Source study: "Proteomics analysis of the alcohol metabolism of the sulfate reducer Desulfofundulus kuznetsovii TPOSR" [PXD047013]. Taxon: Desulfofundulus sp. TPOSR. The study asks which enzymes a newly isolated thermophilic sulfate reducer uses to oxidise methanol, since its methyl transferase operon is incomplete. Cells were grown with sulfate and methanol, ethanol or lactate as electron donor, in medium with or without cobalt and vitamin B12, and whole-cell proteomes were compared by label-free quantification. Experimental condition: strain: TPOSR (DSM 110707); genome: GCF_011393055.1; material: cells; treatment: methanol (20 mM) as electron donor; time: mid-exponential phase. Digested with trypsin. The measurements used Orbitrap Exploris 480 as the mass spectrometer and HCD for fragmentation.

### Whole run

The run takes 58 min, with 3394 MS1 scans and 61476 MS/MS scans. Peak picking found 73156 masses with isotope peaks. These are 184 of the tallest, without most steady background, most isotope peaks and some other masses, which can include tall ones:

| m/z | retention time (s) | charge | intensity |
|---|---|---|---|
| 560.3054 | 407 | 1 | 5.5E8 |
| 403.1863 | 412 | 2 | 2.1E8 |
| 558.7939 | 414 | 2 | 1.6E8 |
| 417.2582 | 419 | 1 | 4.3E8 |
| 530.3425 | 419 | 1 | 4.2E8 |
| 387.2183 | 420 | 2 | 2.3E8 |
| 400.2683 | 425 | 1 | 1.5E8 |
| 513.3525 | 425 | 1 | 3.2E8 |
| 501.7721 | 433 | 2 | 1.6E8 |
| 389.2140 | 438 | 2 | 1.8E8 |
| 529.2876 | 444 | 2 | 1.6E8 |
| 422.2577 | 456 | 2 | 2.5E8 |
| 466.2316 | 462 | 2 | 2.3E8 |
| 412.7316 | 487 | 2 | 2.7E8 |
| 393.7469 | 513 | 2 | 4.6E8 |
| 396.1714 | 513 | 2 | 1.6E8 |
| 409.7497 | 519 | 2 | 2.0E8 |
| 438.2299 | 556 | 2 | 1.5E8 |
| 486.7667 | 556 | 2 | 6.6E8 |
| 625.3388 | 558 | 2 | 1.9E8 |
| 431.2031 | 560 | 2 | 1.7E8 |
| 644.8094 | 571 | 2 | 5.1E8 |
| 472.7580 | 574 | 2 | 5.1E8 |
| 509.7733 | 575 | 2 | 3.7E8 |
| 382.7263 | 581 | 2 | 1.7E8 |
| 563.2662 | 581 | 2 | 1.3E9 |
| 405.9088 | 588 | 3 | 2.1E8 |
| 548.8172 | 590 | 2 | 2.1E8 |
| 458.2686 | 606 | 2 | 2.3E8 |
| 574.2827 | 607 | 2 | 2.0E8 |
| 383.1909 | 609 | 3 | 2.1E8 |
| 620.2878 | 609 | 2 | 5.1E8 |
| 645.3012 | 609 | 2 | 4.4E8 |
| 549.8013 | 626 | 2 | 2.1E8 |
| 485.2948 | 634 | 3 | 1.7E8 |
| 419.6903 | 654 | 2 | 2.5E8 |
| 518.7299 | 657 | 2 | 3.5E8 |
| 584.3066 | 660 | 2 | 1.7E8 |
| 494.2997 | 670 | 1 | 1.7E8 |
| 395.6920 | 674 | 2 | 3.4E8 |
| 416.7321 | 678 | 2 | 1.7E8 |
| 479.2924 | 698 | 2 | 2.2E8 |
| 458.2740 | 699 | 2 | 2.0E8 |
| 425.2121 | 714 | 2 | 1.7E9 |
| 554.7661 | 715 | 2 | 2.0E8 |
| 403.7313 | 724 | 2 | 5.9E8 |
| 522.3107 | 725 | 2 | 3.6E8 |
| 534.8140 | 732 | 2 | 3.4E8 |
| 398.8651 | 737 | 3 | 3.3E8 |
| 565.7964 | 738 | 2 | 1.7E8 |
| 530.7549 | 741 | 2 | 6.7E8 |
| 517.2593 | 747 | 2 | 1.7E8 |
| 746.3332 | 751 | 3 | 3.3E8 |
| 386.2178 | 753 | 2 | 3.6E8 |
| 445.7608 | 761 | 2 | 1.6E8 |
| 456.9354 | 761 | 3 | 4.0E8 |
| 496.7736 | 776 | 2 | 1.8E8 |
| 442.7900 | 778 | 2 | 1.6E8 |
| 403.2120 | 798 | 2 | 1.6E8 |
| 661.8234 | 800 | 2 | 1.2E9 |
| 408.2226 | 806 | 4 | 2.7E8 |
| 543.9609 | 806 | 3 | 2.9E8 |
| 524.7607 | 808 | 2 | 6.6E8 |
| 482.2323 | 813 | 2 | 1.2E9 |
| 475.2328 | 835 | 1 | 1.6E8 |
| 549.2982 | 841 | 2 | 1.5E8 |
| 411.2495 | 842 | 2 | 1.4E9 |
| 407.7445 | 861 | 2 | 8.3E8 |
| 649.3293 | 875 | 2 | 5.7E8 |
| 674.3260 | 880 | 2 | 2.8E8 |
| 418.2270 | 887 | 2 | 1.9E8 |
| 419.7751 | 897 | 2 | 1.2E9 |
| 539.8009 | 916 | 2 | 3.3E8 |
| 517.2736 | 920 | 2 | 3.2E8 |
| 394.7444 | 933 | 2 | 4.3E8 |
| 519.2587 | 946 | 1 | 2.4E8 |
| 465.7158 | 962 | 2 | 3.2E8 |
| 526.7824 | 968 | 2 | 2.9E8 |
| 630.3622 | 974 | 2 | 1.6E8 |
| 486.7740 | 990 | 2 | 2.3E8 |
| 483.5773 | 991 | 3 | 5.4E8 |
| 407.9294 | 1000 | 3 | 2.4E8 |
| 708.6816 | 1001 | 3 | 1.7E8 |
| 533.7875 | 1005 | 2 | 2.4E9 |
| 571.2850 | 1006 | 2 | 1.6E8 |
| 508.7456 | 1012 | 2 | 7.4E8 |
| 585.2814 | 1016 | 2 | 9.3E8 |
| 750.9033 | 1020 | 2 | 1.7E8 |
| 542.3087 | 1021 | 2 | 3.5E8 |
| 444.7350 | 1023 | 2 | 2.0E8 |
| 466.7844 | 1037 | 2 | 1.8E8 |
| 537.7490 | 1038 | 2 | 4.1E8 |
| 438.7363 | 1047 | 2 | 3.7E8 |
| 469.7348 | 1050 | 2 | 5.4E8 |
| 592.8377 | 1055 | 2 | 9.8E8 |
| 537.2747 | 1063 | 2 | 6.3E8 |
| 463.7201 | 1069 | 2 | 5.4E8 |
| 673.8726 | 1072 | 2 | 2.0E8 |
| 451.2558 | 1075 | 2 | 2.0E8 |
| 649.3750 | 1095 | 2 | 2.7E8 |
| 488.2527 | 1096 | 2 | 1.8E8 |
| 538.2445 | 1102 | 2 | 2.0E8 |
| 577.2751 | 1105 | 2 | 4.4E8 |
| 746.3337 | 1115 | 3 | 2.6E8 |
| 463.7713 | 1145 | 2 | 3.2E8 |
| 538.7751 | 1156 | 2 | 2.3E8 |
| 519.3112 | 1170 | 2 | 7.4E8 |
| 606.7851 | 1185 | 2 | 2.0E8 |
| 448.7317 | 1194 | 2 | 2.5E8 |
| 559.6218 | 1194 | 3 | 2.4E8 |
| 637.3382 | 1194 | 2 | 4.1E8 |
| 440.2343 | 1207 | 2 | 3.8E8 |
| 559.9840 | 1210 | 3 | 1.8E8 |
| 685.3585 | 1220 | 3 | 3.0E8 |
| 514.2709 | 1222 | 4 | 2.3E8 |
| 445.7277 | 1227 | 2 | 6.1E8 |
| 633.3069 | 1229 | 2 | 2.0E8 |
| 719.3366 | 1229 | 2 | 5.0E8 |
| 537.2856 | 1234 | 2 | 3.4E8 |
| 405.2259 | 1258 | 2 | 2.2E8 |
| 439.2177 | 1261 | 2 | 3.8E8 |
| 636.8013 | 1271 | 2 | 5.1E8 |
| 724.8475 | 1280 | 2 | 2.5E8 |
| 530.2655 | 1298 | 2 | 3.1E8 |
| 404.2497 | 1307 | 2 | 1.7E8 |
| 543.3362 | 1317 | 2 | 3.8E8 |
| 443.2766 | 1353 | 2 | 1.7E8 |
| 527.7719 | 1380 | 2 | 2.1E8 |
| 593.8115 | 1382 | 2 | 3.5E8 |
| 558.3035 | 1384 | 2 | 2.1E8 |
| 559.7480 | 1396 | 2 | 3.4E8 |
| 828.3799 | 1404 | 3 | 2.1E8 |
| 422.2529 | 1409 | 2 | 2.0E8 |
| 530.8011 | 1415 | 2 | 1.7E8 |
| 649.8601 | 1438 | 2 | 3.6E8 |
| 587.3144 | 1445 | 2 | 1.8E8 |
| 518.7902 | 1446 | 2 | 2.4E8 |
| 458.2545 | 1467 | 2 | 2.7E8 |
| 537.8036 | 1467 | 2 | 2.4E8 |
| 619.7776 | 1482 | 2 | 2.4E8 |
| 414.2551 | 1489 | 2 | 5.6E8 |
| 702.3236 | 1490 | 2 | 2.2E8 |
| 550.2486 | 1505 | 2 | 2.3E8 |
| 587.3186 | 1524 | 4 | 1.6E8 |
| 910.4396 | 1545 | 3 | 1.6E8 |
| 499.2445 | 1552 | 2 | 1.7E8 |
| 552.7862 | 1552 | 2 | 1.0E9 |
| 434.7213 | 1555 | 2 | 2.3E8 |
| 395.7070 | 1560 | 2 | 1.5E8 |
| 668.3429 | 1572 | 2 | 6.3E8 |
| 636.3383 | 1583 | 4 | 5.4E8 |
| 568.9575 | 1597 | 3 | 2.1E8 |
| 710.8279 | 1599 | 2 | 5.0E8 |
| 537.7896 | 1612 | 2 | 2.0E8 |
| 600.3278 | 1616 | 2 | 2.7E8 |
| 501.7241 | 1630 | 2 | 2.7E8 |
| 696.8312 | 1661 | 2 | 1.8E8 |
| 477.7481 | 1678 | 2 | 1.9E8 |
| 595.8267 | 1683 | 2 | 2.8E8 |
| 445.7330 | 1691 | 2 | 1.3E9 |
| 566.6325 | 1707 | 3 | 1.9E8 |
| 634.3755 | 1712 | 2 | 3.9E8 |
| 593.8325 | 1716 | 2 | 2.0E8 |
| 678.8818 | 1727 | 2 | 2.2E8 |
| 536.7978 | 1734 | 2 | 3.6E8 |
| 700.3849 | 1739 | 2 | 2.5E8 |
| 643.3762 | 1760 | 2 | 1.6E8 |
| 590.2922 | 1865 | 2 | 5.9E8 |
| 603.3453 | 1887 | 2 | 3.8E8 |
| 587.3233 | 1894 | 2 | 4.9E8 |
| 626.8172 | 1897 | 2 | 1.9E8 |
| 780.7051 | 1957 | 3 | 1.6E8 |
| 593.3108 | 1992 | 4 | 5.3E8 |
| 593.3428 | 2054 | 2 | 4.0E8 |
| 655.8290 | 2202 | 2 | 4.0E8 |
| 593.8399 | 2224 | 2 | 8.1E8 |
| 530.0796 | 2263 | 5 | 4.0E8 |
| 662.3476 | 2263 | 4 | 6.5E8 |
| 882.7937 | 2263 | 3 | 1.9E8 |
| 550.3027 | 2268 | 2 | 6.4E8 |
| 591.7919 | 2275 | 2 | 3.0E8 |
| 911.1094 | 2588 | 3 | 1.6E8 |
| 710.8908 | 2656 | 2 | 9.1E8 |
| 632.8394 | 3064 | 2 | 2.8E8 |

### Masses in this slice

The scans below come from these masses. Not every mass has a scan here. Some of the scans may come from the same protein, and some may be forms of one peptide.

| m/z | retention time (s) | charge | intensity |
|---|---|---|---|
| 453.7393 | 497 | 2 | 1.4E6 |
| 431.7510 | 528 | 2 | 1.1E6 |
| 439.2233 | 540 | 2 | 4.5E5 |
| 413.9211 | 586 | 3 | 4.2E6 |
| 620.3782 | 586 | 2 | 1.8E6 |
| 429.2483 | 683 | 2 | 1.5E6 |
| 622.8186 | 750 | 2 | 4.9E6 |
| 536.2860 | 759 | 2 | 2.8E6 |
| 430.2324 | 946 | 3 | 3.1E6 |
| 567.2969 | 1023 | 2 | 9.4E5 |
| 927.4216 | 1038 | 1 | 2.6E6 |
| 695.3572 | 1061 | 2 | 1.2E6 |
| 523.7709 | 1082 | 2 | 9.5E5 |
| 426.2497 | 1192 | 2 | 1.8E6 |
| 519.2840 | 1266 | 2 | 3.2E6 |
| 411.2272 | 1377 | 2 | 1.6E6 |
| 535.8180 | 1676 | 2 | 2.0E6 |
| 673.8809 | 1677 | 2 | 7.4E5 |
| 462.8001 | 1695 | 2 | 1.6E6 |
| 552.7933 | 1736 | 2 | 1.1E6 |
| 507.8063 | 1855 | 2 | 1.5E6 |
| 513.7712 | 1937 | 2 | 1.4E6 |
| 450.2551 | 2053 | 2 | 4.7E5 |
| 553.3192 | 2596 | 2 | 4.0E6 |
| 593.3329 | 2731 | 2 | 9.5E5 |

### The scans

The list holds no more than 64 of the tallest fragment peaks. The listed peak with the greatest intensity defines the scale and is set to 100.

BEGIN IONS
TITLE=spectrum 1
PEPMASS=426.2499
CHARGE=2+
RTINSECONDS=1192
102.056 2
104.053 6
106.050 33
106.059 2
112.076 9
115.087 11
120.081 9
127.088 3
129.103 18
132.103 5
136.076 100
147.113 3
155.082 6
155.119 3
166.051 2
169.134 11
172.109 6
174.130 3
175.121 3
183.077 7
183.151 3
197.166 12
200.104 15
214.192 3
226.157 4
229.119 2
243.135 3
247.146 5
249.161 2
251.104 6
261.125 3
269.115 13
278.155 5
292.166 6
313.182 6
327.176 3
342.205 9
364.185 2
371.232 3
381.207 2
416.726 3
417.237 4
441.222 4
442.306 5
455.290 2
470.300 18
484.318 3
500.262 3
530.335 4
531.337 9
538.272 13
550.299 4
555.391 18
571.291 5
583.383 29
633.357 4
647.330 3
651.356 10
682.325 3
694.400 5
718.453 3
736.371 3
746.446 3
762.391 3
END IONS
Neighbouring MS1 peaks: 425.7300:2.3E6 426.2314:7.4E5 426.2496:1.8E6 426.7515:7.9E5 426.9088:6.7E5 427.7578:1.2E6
Interpretation: KIEVIYS
Match probability: 85%
Lower-ranked matches: anything else, 15%
Source protein: D-3-phosphoglycerate dehydrogenase (SAMN02745219_03140, A0A1M6LFM6, Desulfofundulus thermosubterraneus)
Labelled peaks: y1 106.050, y2 269.115, b3 371.232, b4 470.300, b5 583.383, b6 746.446, y2-H2O 251.104, y3-H2O 364.185, a2 214.192, a4 442.306, a5 555.391, a6 718.453, EV internal 229.119, IE internal 243.135, IEV internal 342.205, IEVI internal 455.290, imm. E 102.056, imm. Y 136.076

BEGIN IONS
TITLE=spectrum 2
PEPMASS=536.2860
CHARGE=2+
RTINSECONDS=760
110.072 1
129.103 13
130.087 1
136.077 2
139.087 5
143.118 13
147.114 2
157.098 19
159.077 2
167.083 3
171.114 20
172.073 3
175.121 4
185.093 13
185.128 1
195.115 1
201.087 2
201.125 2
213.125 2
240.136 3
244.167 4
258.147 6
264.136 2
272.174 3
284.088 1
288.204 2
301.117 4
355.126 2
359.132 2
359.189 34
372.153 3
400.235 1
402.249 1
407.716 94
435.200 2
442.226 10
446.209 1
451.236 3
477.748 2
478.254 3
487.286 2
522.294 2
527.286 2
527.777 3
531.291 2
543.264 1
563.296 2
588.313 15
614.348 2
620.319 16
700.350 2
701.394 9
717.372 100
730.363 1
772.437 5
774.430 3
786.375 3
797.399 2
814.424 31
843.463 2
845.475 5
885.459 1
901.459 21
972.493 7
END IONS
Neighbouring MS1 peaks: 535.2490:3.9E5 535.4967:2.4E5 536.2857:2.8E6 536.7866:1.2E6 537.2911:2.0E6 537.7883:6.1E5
Interpretation: VASPPGYQPR
Match probability: 99%
Lower-ranked matches: n/a
Source protein: Ornithine carbamoyltransferase (SAMN02745219_02488, A0A1M6J1M7, Desulfofundulus thermosubterraneus)
Labelled peaks: y1 175.121, y2 272.174, y3 400.235, y4 563.296, y5 620.319, y6 717.372, y6++ 359.189, y7 814.424, y7++ 407.716, y8 901.459, y8++ 451.236, y9 972.493, b2 171.114, b3 258.147, y6-NH3 700.350, y7-NH3 797.399, y8-H2O++ 442.226, y9-H2O++ 477.748, b3-H2O 240.136, a2 143.118, precursor-H2O++ 527.286, precursor-NH3++ 527.777, SP-CO internal 157.098, AS internal 159.077, SP-H2O internal 167.083, SP internal 185.093, PP internal 195.115, PGYQ internal 446.209, imm. Y 136.077

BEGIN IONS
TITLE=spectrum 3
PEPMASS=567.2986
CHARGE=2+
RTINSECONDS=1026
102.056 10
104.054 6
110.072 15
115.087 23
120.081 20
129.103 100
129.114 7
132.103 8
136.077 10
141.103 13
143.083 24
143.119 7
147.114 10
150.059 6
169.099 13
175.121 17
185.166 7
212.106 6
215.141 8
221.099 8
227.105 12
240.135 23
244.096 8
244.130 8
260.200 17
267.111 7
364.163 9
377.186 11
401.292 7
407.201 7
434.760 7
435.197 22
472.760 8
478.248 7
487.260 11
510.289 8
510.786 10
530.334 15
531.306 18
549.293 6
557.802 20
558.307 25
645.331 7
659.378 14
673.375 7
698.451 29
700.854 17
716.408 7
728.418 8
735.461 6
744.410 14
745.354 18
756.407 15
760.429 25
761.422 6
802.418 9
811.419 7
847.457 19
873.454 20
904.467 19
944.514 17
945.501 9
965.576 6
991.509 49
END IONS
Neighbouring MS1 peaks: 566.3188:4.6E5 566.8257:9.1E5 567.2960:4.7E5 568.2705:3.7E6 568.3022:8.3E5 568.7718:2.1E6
Interpretation: AASGSTEELLR
Match probability: 99%
Lower-ranked matches: n/a
Source protein: Holliday junction branch migration complex subunit RuvA (ruvA, A0A1M6H725, Desulfofundulus thermosubterraneus)
Labelled peaks: y1 175.121, y3 401.292, y4 530.334, y5 659.378, y6 760.429, y7 847.457, y8 904.467, y9 991.509, b2 143.083, y9-H2O++ 487.260, b3-H2O 212.106, a2 115.087, imm. E 102.056, imm. R 129.114

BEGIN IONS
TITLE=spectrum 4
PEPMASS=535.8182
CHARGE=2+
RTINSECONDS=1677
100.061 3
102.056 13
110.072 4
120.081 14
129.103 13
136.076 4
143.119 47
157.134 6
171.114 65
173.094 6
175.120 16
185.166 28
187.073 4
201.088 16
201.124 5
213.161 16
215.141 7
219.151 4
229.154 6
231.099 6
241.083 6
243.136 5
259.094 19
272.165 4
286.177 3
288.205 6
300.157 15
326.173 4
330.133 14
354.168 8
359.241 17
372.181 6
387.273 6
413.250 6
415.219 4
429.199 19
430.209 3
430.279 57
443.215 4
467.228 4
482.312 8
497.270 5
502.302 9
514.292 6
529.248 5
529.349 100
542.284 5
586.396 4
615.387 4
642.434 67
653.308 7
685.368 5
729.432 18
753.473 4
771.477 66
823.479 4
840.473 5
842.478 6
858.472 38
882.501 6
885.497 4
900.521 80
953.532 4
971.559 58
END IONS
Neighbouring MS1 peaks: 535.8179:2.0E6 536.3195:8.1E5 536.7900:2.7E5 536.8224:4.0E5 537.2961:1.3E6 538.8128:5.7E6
Interpretation: VAEEIVAALR
Match probability: 99%
Lower-ranked matches: n/a
Source protein: D-3-phosphoglycerate dehydrogenase (SAMN02745219_03140, A0A1M6LFM6, Desulfofundulus thermosubterraneus)
Labelled peaks: y1 175.120, y2 288.205, y3 359.241, y4 430.279, y5 529.349, y6 642.434, y7 771.477, y8 900.521, y9 971.559, b2 171.114, b3 300.157, b4 429.199, b5 542.284, y4-NH3 413.250, y7-H2O 753.473, a2 143.119, a3 272.165, a5 514.292, AE-CO internal 173.094, IV-CO internal 185.166, AE internal 201.088, IV internal 213.161, EI-CO internal 215.141, EE-CO internal 231.099, EE-H2O internal 241.083, EI internal 243.136, EE internal 259.094, AEE internal 330.133, EEI-H2O internal 354.168, EEI internal 372.181, AEEI internal 443.215, imm. E 102.056

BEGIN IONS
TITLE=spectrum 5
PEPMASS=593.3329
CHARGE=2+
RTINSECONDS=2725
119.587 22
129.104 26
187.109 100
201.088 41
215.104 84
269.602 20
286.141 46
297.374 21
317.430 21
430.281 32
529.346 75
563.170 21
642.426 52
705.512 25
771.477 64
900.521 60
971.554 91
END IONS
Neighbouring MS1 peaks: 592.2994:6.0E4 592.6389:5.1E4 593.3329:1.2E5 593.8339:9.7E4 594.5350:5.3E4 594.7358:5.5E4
Relative to scan 4, this peptide measures about 115.03 Da heavier. Recurring here: that scan's y4, y5, y6, y7, y8 and y9. Shifted by that mass: that scan's b2 to 286.141 (b3 here).
Interpretation: DVAEEIVAALR
Match probability: 99%
Lower-ranked matches: n/a
Source protein: D-3-phosphoglycerate dehydrogenase (SAMN02745219_03140, A0A1M6LFM6, Desulfofundulus thermosubterraneus)
Labelled peaks: y4 430.281, y5 529.346, y6 642.426, y7 771.477, y8 900.521, y9 971.554, b2 215.104, b3 286.141, a2 187.109, AE internal 201.088

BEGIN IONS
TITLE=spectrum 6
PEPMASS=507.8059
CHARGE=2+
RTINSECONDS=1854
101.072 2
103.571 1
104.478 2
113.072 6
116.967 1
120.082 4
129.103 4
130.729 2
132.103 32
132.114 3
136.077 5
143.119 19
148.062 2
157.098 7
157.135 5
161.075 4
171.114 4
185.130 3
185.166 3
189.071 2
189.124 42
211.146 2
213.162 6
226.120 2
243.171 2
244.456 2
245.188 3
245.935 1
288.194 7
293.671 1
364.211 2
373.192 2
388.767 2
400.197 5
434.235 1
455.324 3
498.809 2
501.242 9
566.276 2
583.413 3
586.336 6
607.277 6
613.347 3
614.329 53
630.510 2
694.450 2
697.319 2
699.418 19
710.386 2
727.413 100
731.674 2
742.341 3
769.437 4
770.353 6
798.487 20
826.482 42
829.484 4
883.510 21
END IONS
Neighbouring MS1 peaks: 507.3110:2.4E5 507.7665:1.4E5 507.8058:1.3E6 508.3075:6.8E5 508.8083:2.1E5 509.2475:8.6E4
Interpretation: RQDTILVGL
Match probability: 99%
Lower-ranked matches: n/a
Source protein: 4Fe-4S dicluster domain-containing protein (SAMN02745219_00916, A0A1M6DHD7, Desulfofundulus thermosubterraneus)
Labelled peaks: y1 132.103, y2 189.124, y3 288.194, b3 400.197, b4 501.242, b5 614.329, b6 727.413, b6++ 364.211, b7 826.482, b8 883.510, y2-H2O 171.114, b6-NH3 710.386, a5 586.336, a6 699.418, a7 798.487, VG-CO internal 129.103, VG internal 157.098, LV-CO internal 185.166, LV internal 213.162, imm. Q 101.072

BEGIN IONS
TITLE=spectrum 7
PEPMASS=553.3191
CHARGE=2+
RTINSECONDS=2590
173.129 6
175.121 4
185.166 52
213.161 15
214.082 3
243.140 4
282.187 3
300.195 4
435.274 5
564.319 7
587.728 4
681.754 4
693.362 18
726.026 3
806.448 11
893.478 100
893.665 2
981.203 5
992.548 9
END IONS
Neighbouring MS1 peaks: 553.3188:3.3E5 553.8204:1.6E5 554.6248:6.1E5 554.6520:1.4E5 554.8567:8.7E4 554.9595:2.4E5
Interpretation: LVSLEELFR
Match probability: 99%
Lower-ranked matches: n/a
Source protein: D-3-phosphoglycerate dehydrogenase (SAMN02745219_03140, A0A1M6LFM6, Desulfofundulus thermosubterraneus)
Labelled peaks: y1 175.121, y3 435.274, y4 564.319, y5 693.362, y6 806.448, y7 893.478, y8 992.548, b2 213.161, b3 300.195, b3-H2O 282.187, a2 185.166

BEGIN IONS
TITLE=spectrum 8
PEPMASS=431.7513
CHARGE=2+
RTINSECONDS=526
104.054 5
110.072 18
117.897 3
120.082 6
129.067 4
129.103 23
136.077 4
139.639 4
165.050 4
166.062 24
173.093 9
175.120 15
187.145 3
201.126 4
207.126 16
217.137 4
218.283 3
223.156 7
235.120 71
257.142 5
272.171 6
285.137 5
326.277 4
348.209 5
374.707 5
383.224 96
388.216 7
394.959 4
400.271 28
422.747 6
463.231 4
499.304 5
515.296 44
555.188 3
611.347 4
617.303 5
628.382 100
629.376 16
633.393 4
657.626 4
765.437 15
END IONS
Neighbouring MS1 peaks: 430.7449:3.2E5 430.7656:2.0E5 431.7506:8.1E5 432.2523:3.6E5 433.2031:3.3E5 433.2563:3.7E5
Interpretation: PHIDKPR
Match probability: 99%
Lower-ranked matches: n/a
Source protein: D-3-phosphoglycerate dehydrogenase (SAMN02745219_03140, A0A1M6LFM6, Desulfofundulus thermosubterraneus)
Labelled peaks: y1 175.120, y2 272.171, y3 400.271, y4 515.296, y5 628.382, y6 765.437, y6++ 383.224, b2 235.120, b3 348.209, b4 463.231, y5-NH3 611.347, y6-NH3++ 374.707, a2 207.126, precursor-H2O++ 422.747, imm. H 110.072

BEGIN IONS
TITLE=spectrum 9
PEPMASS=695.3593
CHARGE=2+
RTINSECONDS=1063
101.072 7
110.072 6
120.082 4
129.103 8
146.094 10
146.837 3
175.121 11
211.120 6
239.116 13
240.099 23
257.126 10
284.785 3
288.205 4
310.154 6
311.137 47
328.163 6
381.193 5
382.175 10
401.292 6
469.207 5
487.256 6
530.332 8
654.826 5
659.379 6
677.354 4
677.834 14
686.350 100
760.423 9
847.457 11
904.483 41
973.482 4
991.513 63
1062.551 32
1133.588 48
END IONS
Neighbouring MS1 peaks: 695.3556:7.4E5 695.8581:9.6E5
Relative to scan 3, the neutral mass is about 256.12 Da heavier. Shared peaks include scan 3's y1, y3, y4, y5, y6, y7, y8 and y9.
Interpretation: QQAASGSTEELLR
Match probability: 99%
Lower-ranked matches: n/a
Source protein: Holliday junction branch migration complex subunit RuvA (ruvA, A0A1M6H725, Desulfofundulus thermosubterraneus)
Labelled peaks: y1 175.121, y2 288.205, y3 401.292, y4 530.332, y5 659.379, y6 760.423, y7 847.457, y8 904.483, y9 991.513, y10 1062.551, y11 1133.588, b2 257.126, b3 328.163, y9-H2O++ 487.256, b2-H2O 239.116, b2-NH3 240.099, b3-H2O 310.154, b3-NH3 311.137, b4-H2O 381.193, b4-NH3 382.175, b5-NH3 469.207, a1 101.072, precursor-H2O++ 686.350

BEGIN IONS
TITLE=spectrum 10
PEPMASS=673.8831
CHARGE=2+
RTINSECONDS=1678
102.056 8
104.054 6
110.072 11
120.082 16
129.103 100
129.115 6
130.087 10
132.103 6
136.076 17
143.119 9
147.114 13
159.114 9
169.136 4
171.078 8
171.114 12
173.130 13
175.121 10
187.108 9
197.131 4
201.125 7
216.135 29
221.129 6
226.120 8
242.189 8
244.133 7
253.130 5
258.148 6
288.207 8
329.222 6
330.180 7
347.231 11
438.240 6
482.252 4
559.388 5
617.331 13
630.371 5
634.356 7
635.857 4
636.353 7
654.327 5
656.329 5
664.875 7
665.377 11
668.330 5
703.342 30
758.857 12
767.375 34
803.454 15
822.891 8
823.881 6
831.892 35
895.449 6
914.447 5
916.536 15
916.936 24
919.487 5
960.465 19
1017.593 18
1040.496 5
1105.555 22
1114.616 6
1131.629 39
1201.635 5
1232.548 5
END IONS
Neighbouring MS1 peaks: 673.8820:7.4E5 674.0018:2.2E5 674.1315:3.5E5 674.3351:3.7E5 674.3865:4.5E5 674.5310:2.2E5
Interpretation: SKNTIEDLVSLK
Match probability: 99%
Lower-ranked matches: n/a
Source protein: Cobyric acid synthase (cobQ, A0A1M6B9Z4, Desulfofundulus thermosubterraneus)
Labelled peaks: y1 147.114, y3 347.231, y5 559.388, y7 803.454, y8 916.536, y9 1017.593, y10 1131.629, y11++ 630.371, b2 216.135, b3 330.180, y1-H2O 129.103, y1-NH3 130.087, y2-H2O 242.189, y3-H2O 329.222, y10-NH3 1114.616, b6-NH3 656.329, precursor-H2O++ 664.875, precursor-NH3++ 665.377, imm. E 102.056

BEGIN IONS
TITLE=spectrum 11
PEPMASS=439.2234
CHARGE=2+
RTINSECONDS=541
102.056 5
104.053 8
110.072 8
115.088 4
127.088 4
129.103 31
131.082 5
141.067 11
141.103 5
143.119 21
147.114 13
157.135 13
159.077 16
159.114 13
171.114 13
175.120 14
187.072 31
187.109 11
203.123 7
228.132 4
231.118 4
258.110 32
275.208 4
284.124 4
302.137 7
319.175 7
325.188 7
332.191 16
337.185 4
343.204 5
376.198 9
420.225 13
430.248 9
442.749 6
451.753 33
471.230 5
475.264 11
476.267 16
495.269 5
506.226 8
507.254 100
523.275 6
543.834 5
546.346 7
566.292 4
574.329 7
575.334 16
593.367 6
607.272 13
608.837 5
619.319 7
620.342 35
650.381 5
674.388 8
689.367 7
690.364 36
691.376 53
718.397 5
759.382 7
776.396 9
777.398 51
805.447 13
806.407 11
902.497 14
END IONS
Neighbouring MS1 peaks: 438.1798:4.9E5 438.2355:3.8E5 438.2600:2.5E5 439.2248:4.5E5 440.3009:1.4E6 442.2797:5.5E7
Interpretation: ADALSTGSR
Match probability: 99%
Lower-ranked matches: n/a
Source protein: Ornithine carbamoyltransferase (SAMN02745219_02488, A0A1M6J1M7, Desulfofundulus thermosubterraneus)
Labelled peaks: y1 175.120, y3 319.175, y4 420.225, y5 507.254, y6 620.342, y7 691.376, y8 806.407, b2 187.072, b3 258.110, y7-H2O++ 337.185, a2 159.077

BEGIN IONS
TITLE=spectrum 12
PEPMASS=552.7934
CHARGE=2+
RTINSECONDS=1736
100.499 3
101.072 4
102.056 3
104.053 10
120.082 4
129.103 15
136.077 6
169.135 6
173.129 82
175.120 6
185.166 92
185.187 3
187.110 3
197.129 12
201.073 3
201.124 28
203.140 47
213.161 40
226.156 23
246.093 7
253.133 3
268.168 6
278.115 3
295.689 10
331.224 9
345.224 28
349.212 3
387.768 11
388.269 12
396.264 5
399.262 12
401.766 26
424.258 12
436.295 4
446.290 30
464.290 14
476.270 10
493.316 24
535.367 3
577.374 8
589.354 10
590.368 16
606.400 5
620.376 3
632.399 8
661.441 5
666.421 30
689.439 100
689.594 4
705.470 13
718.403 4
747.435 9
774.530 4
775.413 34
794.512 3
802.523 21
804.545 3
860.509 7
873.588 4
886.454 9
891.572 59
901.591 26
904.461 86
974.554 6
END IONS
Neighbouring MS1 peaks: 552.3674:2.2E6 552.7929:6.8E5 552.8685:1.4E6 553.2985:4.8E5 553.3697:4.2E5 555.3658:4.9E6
Interpretation: TVEGEIMGLR
Match probability: 99%
Lower-ranked matches: n/a
Source protein: Anthranilate synthase, component II (SAMN02745219_02009, A0A1M6HGC2, Desulfofundulus thermosubterraneus)
Labelled peaks: y1 175.120, y3 345.224, y4 476.270, y5 589.354, y6 718.403, y7 775.413, y8 904.461, b2 201.124, y8-H2O 886.454, a2 173.129, imm. E 102.056, imm. M 104.053

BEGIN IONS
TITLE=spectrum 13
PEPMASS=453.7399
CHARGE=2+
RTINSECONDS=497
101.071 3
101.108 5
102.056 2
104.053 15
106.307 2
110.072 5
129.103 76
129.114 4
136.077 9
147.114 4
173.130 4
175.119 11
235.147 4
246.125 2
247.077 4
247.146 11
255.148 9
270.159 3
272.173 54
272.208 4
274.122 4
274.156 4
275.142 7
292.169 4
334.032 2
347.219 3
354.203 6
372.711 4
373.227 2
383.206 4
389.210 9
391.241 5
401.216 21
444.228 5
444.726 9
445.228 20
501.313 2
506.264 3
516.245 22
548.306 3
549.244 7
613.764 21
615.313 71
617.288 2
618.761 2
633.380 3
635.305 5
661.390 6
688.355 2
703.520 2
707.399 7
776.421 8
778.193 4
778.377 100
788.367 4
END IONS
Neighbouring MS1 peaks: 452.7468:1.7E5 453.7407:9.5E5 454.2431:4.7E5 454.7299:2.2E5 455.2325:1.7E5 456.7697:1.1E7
Interpretation: KYVDEPR
Match probability: 99%
Lower-ranked matches: n/a
Source protein: Biotin carboxylase (SAMN02745219_01776, A0A1M6GLE0, Desulfofundulus thermosubterraneus)
Labelled peaks: y1 175.119, y2 272.173, y3 401.216, y4 516.245, y5 615.313, y6 778.377, b2 292.169, b3 391.241, b4 506.264, b5 635.305, y2-NH3 255.148, y3-H2O 383.206, b2-H2O 274.156, b2-NH3 275.142, b3-H2O 373.227, b5-H2O 617.288, a1 101.108, precursor-NH3++ 445.228, imm. E 102.056, imm. R 129.114, imm. Y 136.077

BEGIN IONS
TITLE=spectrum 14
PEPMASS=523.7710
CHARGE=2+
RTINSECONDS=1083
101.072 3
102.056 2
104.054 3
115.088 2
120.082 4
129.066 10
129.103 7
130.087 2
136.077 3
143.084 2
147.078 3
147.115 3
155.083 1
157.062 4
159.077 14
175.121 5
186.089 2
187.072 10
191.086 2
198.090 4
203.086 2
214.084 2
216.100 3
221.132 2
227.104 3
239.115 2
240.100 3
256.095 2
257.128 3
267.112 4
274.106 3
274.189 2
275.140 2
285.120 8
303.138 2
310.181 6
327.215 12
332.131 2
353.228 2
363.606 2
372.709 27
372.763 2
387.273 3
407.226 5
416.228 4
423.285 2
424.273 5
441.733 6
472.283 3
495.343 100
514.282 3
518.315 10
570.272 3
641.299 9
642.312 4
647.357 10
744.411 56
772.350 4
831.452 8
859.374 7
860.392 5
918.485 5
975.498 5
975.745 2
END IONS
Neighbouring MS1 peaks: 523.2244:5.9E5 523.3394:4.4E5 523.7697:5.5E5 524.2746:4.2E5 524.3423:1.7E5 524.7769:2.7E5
Interpretation: AGSSPEMLVR
Match probability: 99%
Lower-ranked matches: n/a
Source protein: Anthranilate synthase component 1 (SAMN02745219_02008, A0A1M6HGA7, Desulfofundulus thermosubterraneus)
Labelled peaks: y1 175.121, y2 274.189, y3 387.273, y4 518.315, y5 647.357, y6 744.411, y6++ 372.709, y7++ 416.228, y9 975.498, b2 129.066, b3 216.100, b3-H2O 198.090, b4-H2O 285.120, a2 101.072, imm. E 102.056, imm. M 104.054

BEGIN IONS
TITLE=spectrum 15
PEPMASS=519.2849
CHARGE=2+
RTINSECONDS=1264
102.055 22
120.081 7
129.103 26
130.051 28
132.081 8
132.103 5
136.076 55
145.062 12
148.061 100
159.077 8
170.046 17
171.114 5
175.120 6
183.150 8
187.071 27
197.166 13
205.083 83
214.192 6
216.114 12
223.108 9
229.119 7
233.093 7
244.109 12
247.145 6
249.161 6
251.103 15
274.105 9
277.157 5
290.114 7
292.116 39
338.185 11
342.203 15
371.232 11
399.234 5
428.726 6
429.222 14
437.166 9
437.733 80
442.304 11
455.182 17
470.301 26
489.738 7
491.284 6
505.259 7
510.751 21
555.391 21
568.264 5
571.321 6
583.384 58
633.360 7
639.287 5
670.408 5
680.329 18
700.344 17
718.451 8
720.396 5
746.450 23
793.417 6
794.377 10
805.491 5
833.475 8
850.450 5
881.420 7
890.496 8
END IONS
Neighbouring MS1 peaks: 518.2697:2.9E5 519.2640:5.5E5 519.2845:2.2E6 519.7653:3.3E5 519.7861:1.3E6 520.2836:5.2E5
Against scan 1, this peptide measures about 186.07 Da heavier. Shared peaks include that scan's b3, b4, b5 and b6. Moved by the same mass: that scan's y1 to 292.116 (y3 here), y2 to 455.182 (y4 here).
Interpretation: KIEVIYSGE
Match probability: 99%
Lower-ranked matches: n/a
Source protein: D-3-phosphoglycerate dehydrogenase (SAMN02745219_03140, A0A1M6LFM6, Desulfofundulus thermosubterraneus)
Labelled peaks: y1 148.061, y2 205.083, y3 292.116, y4 455.182, y5 568.264, b3 371.232, b4 470.301, b5 583.384, b6 746.450, b7 833.475, b8 890.496, y1-H2O 130.051, y2-H2O 187.071, y3-H2O 274.105, y4-H2O 437.166, a2 214.192, a4 442.304, a5 555.391, a6 718.451, a7 805.491, SG internal 145.062, YS-CO internal 223.108, EV internal 229.119, YS-H2O internal 233.093, IY-CO internal 249.161, YS internal 251.103, IY internal 277.157, IEV internal 342.203, imm. E 102.055, imm. Y 136.076

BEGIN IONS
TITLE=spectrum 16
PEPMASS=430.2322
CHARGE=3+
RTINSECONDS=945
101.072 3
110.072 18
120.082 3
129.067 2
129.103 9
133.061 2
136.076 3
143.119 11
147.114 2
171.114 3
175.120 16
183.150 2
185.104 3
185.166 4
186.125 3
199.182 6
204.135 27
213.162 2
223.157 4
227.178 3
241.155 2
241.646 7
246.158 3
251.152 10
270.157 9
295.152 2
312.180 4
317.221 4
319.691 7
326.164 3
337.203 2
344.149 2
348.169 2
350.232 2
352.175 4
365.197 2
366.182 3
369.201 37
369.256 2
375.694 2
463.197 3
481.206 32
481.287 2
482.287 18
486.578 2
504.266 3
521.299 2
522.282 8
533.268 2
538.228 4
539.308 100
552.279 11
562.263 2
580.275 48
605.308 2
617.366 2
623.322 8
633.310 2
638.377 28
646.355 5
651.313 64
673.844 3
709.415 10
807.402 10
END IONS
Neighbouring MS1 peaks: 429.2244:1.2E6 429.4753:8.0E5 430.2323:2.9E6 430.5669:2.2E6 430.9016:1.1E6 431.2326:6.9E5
Interpretation: HLDDVAVGLGHR
Match probability: 99%
Lower-ranked matches: n/a
Source protein: Hut operon positive regulatory protein (SAMN02745219_02006, A0A1M6HG62, Desulfofundulus thermosubterraneus)
Labelled peaks: y1 175.120, y2 312.180, y3 369.201, y3++ 185.104, y4 482.287, y4++ 241.646, y5 539.308, y5++ 270.157, y6 638.377, y6++ 319.691, y7 709.415, b2 251.152, b3 366.182, b4 481.206, b5 580.275, b6 651.313, b6++ 326.164, b7++ 375.694, b8 807.402, y2-NH3 295.152, y3-NH3 352.175, y5-NH3 522.282, b3-H2O 348.169, b4-H2O 463.197, b5-H2O 562.263, a2 223.157, a5 552.279, a6 623.322, VA-CO internal 143.119, VA internal 171.114, LDD internal 344.149, GLGH internal 365.197, imm. H 110.072

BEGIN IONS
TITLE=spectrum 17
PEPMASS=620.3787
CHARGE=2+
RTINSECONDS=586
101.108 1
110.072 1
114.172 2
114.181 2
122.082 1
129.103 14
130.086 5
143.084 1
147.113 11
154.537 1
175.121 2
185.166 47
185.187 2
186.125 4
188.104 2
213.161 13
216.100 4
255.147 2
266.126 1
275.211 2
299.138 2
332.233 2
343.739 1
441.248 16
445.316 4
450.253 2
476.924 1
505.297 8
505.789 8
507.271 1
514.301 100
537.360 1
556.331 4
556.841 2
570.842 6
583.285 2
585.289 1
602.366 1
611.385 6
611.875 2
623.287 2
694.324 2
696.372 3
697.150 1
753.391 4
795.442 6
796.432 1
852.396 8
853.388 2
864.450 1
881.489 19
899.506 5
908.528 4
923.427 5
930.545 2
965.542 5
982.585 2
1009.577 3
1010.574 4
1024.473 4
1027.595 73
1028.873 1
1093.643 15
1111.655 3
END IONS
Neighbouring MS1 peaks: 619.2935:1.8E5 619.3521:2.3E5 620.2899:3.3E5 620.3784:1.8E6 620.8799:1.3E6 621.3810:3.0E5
Interpretation: VIPAREELGKK
Match probability: 99%
Lower-ranked matches: n/a
Source protein: 4Fe-4S dicluster domain-containing protein (SAMN02745219_00916, A0A1M6DHD7, Desulfofundulus thermosubterraneus)
Labelled peaks: y1 147.113, y2 275.211, y3 332.233, y4 445.316, y8 930.545, y9 1027.595, y9++ 514.301, y10++ 570.842, b2 213.161, b5 537.360, b7 795.442, b8 908.528, b9 965.542, b10 1093.643, y1-H2O 129.103, y1-NH3 130.086, y9-H2O 1009.577, y9-NH3 1010.574, y9-H2O++ 505.297, y9-NH3++ 505.789, a2 185.166, precursor-NH3++ 611.875, GK internal 186.125, PAREE internal 583.285, PAREEL internal 696.372, imm. K 101.108

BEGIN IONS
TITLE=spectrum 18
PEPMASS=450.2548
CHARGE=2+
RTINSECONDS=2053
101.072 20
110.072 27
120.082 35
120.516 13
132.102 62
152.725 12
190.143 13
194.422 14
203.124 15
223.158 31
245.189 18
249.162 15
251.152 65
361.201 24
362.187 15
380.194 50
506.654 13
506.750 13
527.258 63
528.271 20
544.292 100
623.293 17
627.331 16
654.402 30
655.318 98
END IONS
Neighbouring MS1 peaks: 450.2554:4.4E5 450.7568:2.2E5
Interpretation: HIEFQIL
Match probability: 98%
Lower-ranked matches: n/a
Source protein: Biotin carboxylase (SAMN02745219_01776, A0A1M6GLE0, Desulfofundulus thermosubterraneus)
Labelled peaks: y1 132.102, y2 245.189, b2 251.152, b3 380.194, b4 527.258, b5 655.318, b3-H2O 362.187, a2 223.158, a5 627.331, imm. Q 101.072, imm. H 110.072, imm. F 120.082

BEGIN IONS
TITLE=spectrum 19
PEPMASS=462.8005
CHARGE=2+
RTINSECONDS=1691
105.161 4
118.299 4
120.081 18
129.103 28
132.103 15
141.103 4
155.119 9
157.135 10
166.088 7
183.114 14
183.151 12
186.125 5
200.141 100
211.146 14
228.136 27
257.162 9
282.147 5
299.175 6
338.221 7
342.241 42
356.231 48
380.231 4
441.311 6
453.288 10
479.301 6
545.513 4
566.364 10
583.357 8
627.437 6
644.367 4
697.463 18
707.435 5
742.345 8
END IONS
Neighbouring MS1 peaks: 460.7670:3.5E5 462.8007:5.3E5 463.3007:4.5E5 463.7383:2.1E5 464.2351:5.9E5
Interpretation: NLAGKVPIL
Match probability: 98%
Lower-ranked matches: n/a
Source protein: Anthranilate synthase, component II (SAMN02745219_02009, A0A1M6HGC2, Desulfofundulus thermosubterraneus)
Labelled peaks: y1 132.103, y3 342.241, y4 441.311, y7 697.463, b2 228.136, b3 299.175, b6 583.357, b3-NH3 282.147, a2 200.141, PI-CO internal 183.151, GK internal 186.125, PI internal 211.146, AGK internal 257.162, AGKV internal 356.231

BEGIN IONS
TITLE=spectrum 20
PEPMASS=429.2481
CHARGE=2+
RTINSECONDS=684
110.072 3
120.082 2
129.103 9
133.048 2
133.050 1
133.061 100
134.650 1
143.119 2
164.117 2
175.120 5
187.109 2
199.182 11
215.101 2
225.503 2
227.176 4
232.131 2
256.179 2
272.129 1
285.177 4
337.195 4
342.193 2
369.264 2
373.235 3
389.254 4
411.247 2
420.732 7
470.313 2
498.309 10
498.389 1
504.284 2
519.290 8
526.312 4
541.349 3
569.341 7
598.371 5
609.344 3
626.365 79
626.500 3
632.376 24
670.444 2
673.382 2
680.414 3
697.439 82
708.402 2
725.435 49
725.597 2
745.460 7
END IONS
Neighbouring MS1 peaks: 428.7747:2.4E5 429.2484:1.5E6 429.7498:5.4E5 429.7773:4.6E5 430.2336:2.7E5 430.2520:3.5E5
Interpretation: RVIEAGVN
Match probability: 99%
Lower-ranked matches: n/a
Source protein: D-3-phosphoglycerate dehydrogenase (SAMN02745219_03140, A0A1M6LFM6, Desulfofundulus thermosubterraneus)
Labelled peaks: y1 133.061, y2 232.131, b2 256.179, b3 369.264, b4 498.309, b5 569.341, b5++ 285.177, b6 626.365, b7 725.435, y2-NH3 215.101, y3-NH3 272.129, b6-NH3 609.344, b7-NH3 708.402, a4 470.313, a5 541.349, a6 598.371, a7 697.439, precursor-NH3++ 420.732

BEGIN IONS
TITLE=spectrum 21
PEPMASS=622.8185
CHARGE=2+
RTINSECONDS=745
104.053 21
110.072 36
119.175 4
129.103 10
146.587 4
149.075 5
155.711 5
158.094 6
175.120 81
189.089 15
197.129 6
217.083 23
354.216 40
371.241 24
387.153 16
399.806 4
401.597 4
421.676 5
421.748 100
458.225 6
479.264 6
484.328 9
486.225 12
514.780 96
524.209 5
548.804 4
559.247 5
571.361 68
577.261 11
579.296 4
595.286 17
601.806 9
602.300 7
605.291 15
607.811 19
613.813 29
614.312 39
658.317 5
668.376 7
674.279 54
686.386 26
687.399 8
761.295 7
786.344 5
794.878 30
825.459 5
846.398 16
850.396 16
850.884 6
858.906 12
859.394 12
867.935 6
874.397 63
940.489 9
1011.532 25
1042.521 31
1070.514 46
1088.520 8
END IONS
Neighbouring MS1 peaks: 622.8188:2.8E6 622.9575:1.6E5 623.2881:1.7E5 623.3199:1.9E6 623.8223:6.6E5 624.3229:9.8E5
Interpretation: SEADRDSLPVR
Match probability: 99%
Lower-ranked matches: n/a
Source protein: Biotin carboxylase (SAMN02745219_01776, A0A1M6GLE0, Desulfofundulus thermosubterraneus)
Labelled peaks: y1 175.120, y3 371.241, y4 484.328, y5 571.361, y6 686.386, y7++ 421.748, y8++ 479.264, y9++ 514.780, y10++ 579.296, b2 217.083, b5 559.247, b6 674.279, b7 761.295, b8 874.397, b9++ 486.225, b10 1070.514, y1-NH3 158.094, y3-NH3 354.216, y6-H2O 668.376, y7-NH3 825.459, y8-NH3 940.489, y9-NH3 1011.532, a2 189.089, a8 846.398, a10 1042.521, precursor-H2O++ 613.813, precursor-NH3++ 614.312, PV internal 197.129

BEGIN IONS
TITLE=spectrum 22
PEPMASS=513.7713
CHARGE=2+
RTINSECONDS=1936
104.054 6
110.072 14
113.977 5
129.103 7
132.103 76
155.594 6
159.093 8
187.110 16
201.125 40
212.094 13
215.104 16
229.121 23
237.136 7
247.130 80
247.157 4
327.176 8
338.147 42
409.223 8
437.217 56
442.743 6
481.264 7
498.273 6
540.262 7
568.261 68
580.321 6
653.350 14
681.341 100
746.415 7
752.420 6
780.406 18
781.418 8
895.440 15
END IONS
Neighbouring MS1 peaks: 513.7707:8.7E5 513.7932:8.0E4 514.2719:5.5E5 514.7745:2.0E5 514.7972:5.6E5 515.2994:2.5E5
Interpretation: AEHVMLVDL
Match probability: 99%
Lower-ranked matches: n/a
Source protein: Anthranilate synthase component 1 (SAMN02745219_02008, A0A1M6HGA7, Desulfofundulus thermosubterraneus)
Labelled peaks: y1 132.103, y2 247.130, b3 338.147, b4 437.217, b5 568.261, b6 681.341, b7 780.406, b8 895.440, y2-H2O 229.121, a4 409.223, a5 540.262, a6 653.350, a7 752.420, VD-CO internal 187.110, VD internal 215.104, HV internal 237.136, HVML internal 481.264, imm. M 104.054, imm. H 110.072

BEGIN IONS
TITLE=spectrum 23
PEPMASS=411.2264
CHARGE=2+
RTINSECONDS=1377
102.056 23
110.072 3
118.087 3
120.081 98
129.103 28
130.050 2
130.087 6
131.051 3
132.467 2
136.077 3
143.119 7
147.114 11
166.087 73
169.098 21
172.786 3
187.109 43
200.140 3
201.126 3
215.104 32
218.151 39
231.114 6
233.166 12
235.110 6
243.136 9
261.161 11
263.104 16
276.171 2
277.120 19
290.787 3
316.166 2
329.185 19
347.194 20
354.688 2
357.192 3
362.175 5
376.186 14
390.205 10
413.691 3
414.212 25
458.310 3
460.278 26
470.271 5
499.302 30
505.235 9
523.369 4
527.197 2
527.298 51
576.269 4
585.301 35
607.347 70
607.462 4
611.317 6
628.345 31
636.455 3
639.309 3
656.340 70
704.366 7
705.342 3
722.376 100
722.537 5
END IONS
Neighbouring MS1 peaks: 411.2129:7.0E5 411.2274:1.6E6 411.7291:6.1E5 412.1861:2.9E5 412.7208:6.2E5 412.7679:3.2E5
Interpretation: VDFLEAK
Match probability: 99%
Lower-ranked matches: n/a
Source protein: Cobyric acid synthase (cobQ, A0A1M6B9Z4, Desulfofundulus thermosubterraneus)
Labelled peaks: y1 147.114, y2 218.151, y3 347.194, y4 460.278, y5 607.347, y6 722.376, b2 215.104, b3 362.175, y1-H2O 129.103, y1-NH3 130.087, y2-H2O 200.140, y2-NH3 201.126, y3-H2O 329.185, y6-H2O 704.366, a2 187.109, FL-CO internal 233.166, DF-CO internal 235.110, LE internal 243.136, FL internal 261.161, DF internal 263.104, DFL internal 376.186, FLE internal 390.205, DFLE internal 505.235, imm. E 102.056, imm. F 120.081

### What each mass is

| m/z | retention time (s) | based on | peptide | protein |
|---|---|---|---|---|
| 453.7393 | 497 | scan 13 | KYVDEPR | Biotin carboxylase (A0A1M6GLE0) |
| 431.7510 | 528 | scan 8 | PHIDKPR | D-3-phosphoglycerate dehydrogenase (A0A1M6LFM6) |
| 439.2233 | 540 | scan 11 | ADALSTGSR | Ornithine carbamoyltransferase (A0A1M6J1M7) |
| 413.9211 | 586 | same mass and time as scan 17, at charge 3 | VIPAREELGKK | 4Fe-4S dicluster domain-containing protein (A0A1M6DHD7) |
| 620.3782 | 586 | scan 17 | VIPAREELGKK | 4Fe-4S dicluster domain-containing protein (A0A1M6DHD7) |
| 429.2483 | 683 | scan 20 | RVIEAGVN | D-3-phosphoglycerate dehydrogenase (A0A1M6LFM6) |
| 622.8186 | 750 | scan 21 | SEADRDSLPVR | Biotin carboxylase (A0A1M6GLE0) |
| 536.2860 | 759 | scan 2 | VASPPGYQPR | Ornithine carbamoyltransferase (A0A1M6J1M7) |
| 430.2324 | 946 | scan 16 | HLDDVAVGLGHR | Hut operon positive regulatory protein (A0A1M6HG62) |
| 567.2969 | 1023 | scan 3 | AASGSTEELLR | ruvA |
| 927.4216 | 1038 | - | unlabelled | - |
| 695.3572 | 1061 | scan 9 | QQAASGSTEELLR | ruvA |
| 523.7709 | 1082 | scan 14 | AGSSPEMLVR | Anthranilate synthase component 1 (A0A1M6HGA7) |
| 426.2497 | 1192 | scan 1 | KIEVIYS | D-3-phosphoglycerate dehydrogenase (A0A1M6LFM6) |
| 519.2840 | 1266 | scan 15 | KIEVIYSGE | D-3-phosphoglycerate dehydrogenase (A0A1M6LFM6) |
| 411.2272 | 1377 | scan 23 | VDFLEAK | cobQ |
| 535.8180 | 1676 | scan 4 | VAEEIVAALR | D-3-phosphoglycerate dehydrogenase (A0A1M6LFM6) |
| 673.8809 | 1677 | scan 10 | SKNTIEDLVSLK | cobQ |
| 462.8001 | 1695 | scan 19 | NLAGKVPIL | Anthranilate synthase, component II (A0A1M6HGC2) |
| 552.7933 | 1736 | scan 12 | TVEGEIMGLR | Anthranilate synthase, component II (A0A1M6HGC2) |
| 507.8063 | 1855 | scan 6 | RQDTILVGL | 4Fe-4S dicluster domain-containing protein (A0A1M6DHD7) |
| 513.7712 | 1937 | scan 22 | AEHVMLVDL | Anthranilate synthase component 1 (A0A1M6HGA7) |
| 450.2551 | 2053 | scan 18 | HIEFQIL | Biotin carboxylase (A0A1M6GLE0) |
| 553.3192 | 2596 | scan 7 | LVSLEELFR | D-3-phosphoglycerate dehydrogenase (A0A1M6LFM6) |
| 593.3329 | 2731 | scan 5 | DVAEEIVAALR | D-3-phosphoglycerate dehydrogenase (A0A1M6LFM6) |

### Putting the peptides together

- Scans 1, 4, 5, 7, 8, 15 and 20: 7 peptides of D-3-phosphoglycerate dehydrogenase (SAMN02745219_03140, A0A1M6LFM6, Desulfofundulus thermosubterraneus). These scans cover residues 58-65, 186-194, 294-304, 349-357 and 459-465 of its 527 residues.
- Scans 2 and 11: 2 peptides of Ornithine carbamoyltransferase (SAMN02745219_02488, A0A1M6J1M7, Desulfofundulus thermosubterraneus). These scans cover residues 184-193 and 202-210 of its 311 residues.
- Scans 3 and 9: 2 peptides of Holliday junction branch migration complex subunit RuvA (ruvA, A0A1M6H725, Desulfofundulus thermosubterraneus). These scans cover residues 180-192 of its 204 residues.
- Scans 6 and 17: 2 peptides of 4Fe-4S dicluster domain-containing protein (SAMN02745219_00916, A0A1M6DHD7, Desulfofundulus thermosubterraneus). These scans cover residues 122-130 and 193-203 of its 346 residues.
- Scans 10 and 23: 2 peptides of Cobyric acid synthase (cobQ, A0A1M6B9Z4, Desulfofundulus thermosubterraneus). These scans cover residues 211-217 and 303-314 of its 523 residues.
- Scans 12 and 19: 2 peptides of Anthranilate synthase, component II (SAMN02745219_02009, A0A1M6HGC2, Desulfofundulus thermosubterraneus). These scans cover residues 87-95 and 166-175 of its 213 residues.
- Scans 13, 18 and 21: 3 peptides of Biotin carboxylase (SAMN02745219_01776, A0A1M6GLE0, Desulfofundulus thermosubterraneus). These scans cover residues 33-43 and 201-214 of its 448 residues.
- Scans 14 and 22: 2 peptides of Anthranilate synthase component 1 (SAMN02745219_02008, A0A1M6HGA7, Desulfofundulus thermosubterraneus). These scans cover residues 346-355 and 394-402 of its 550 residues.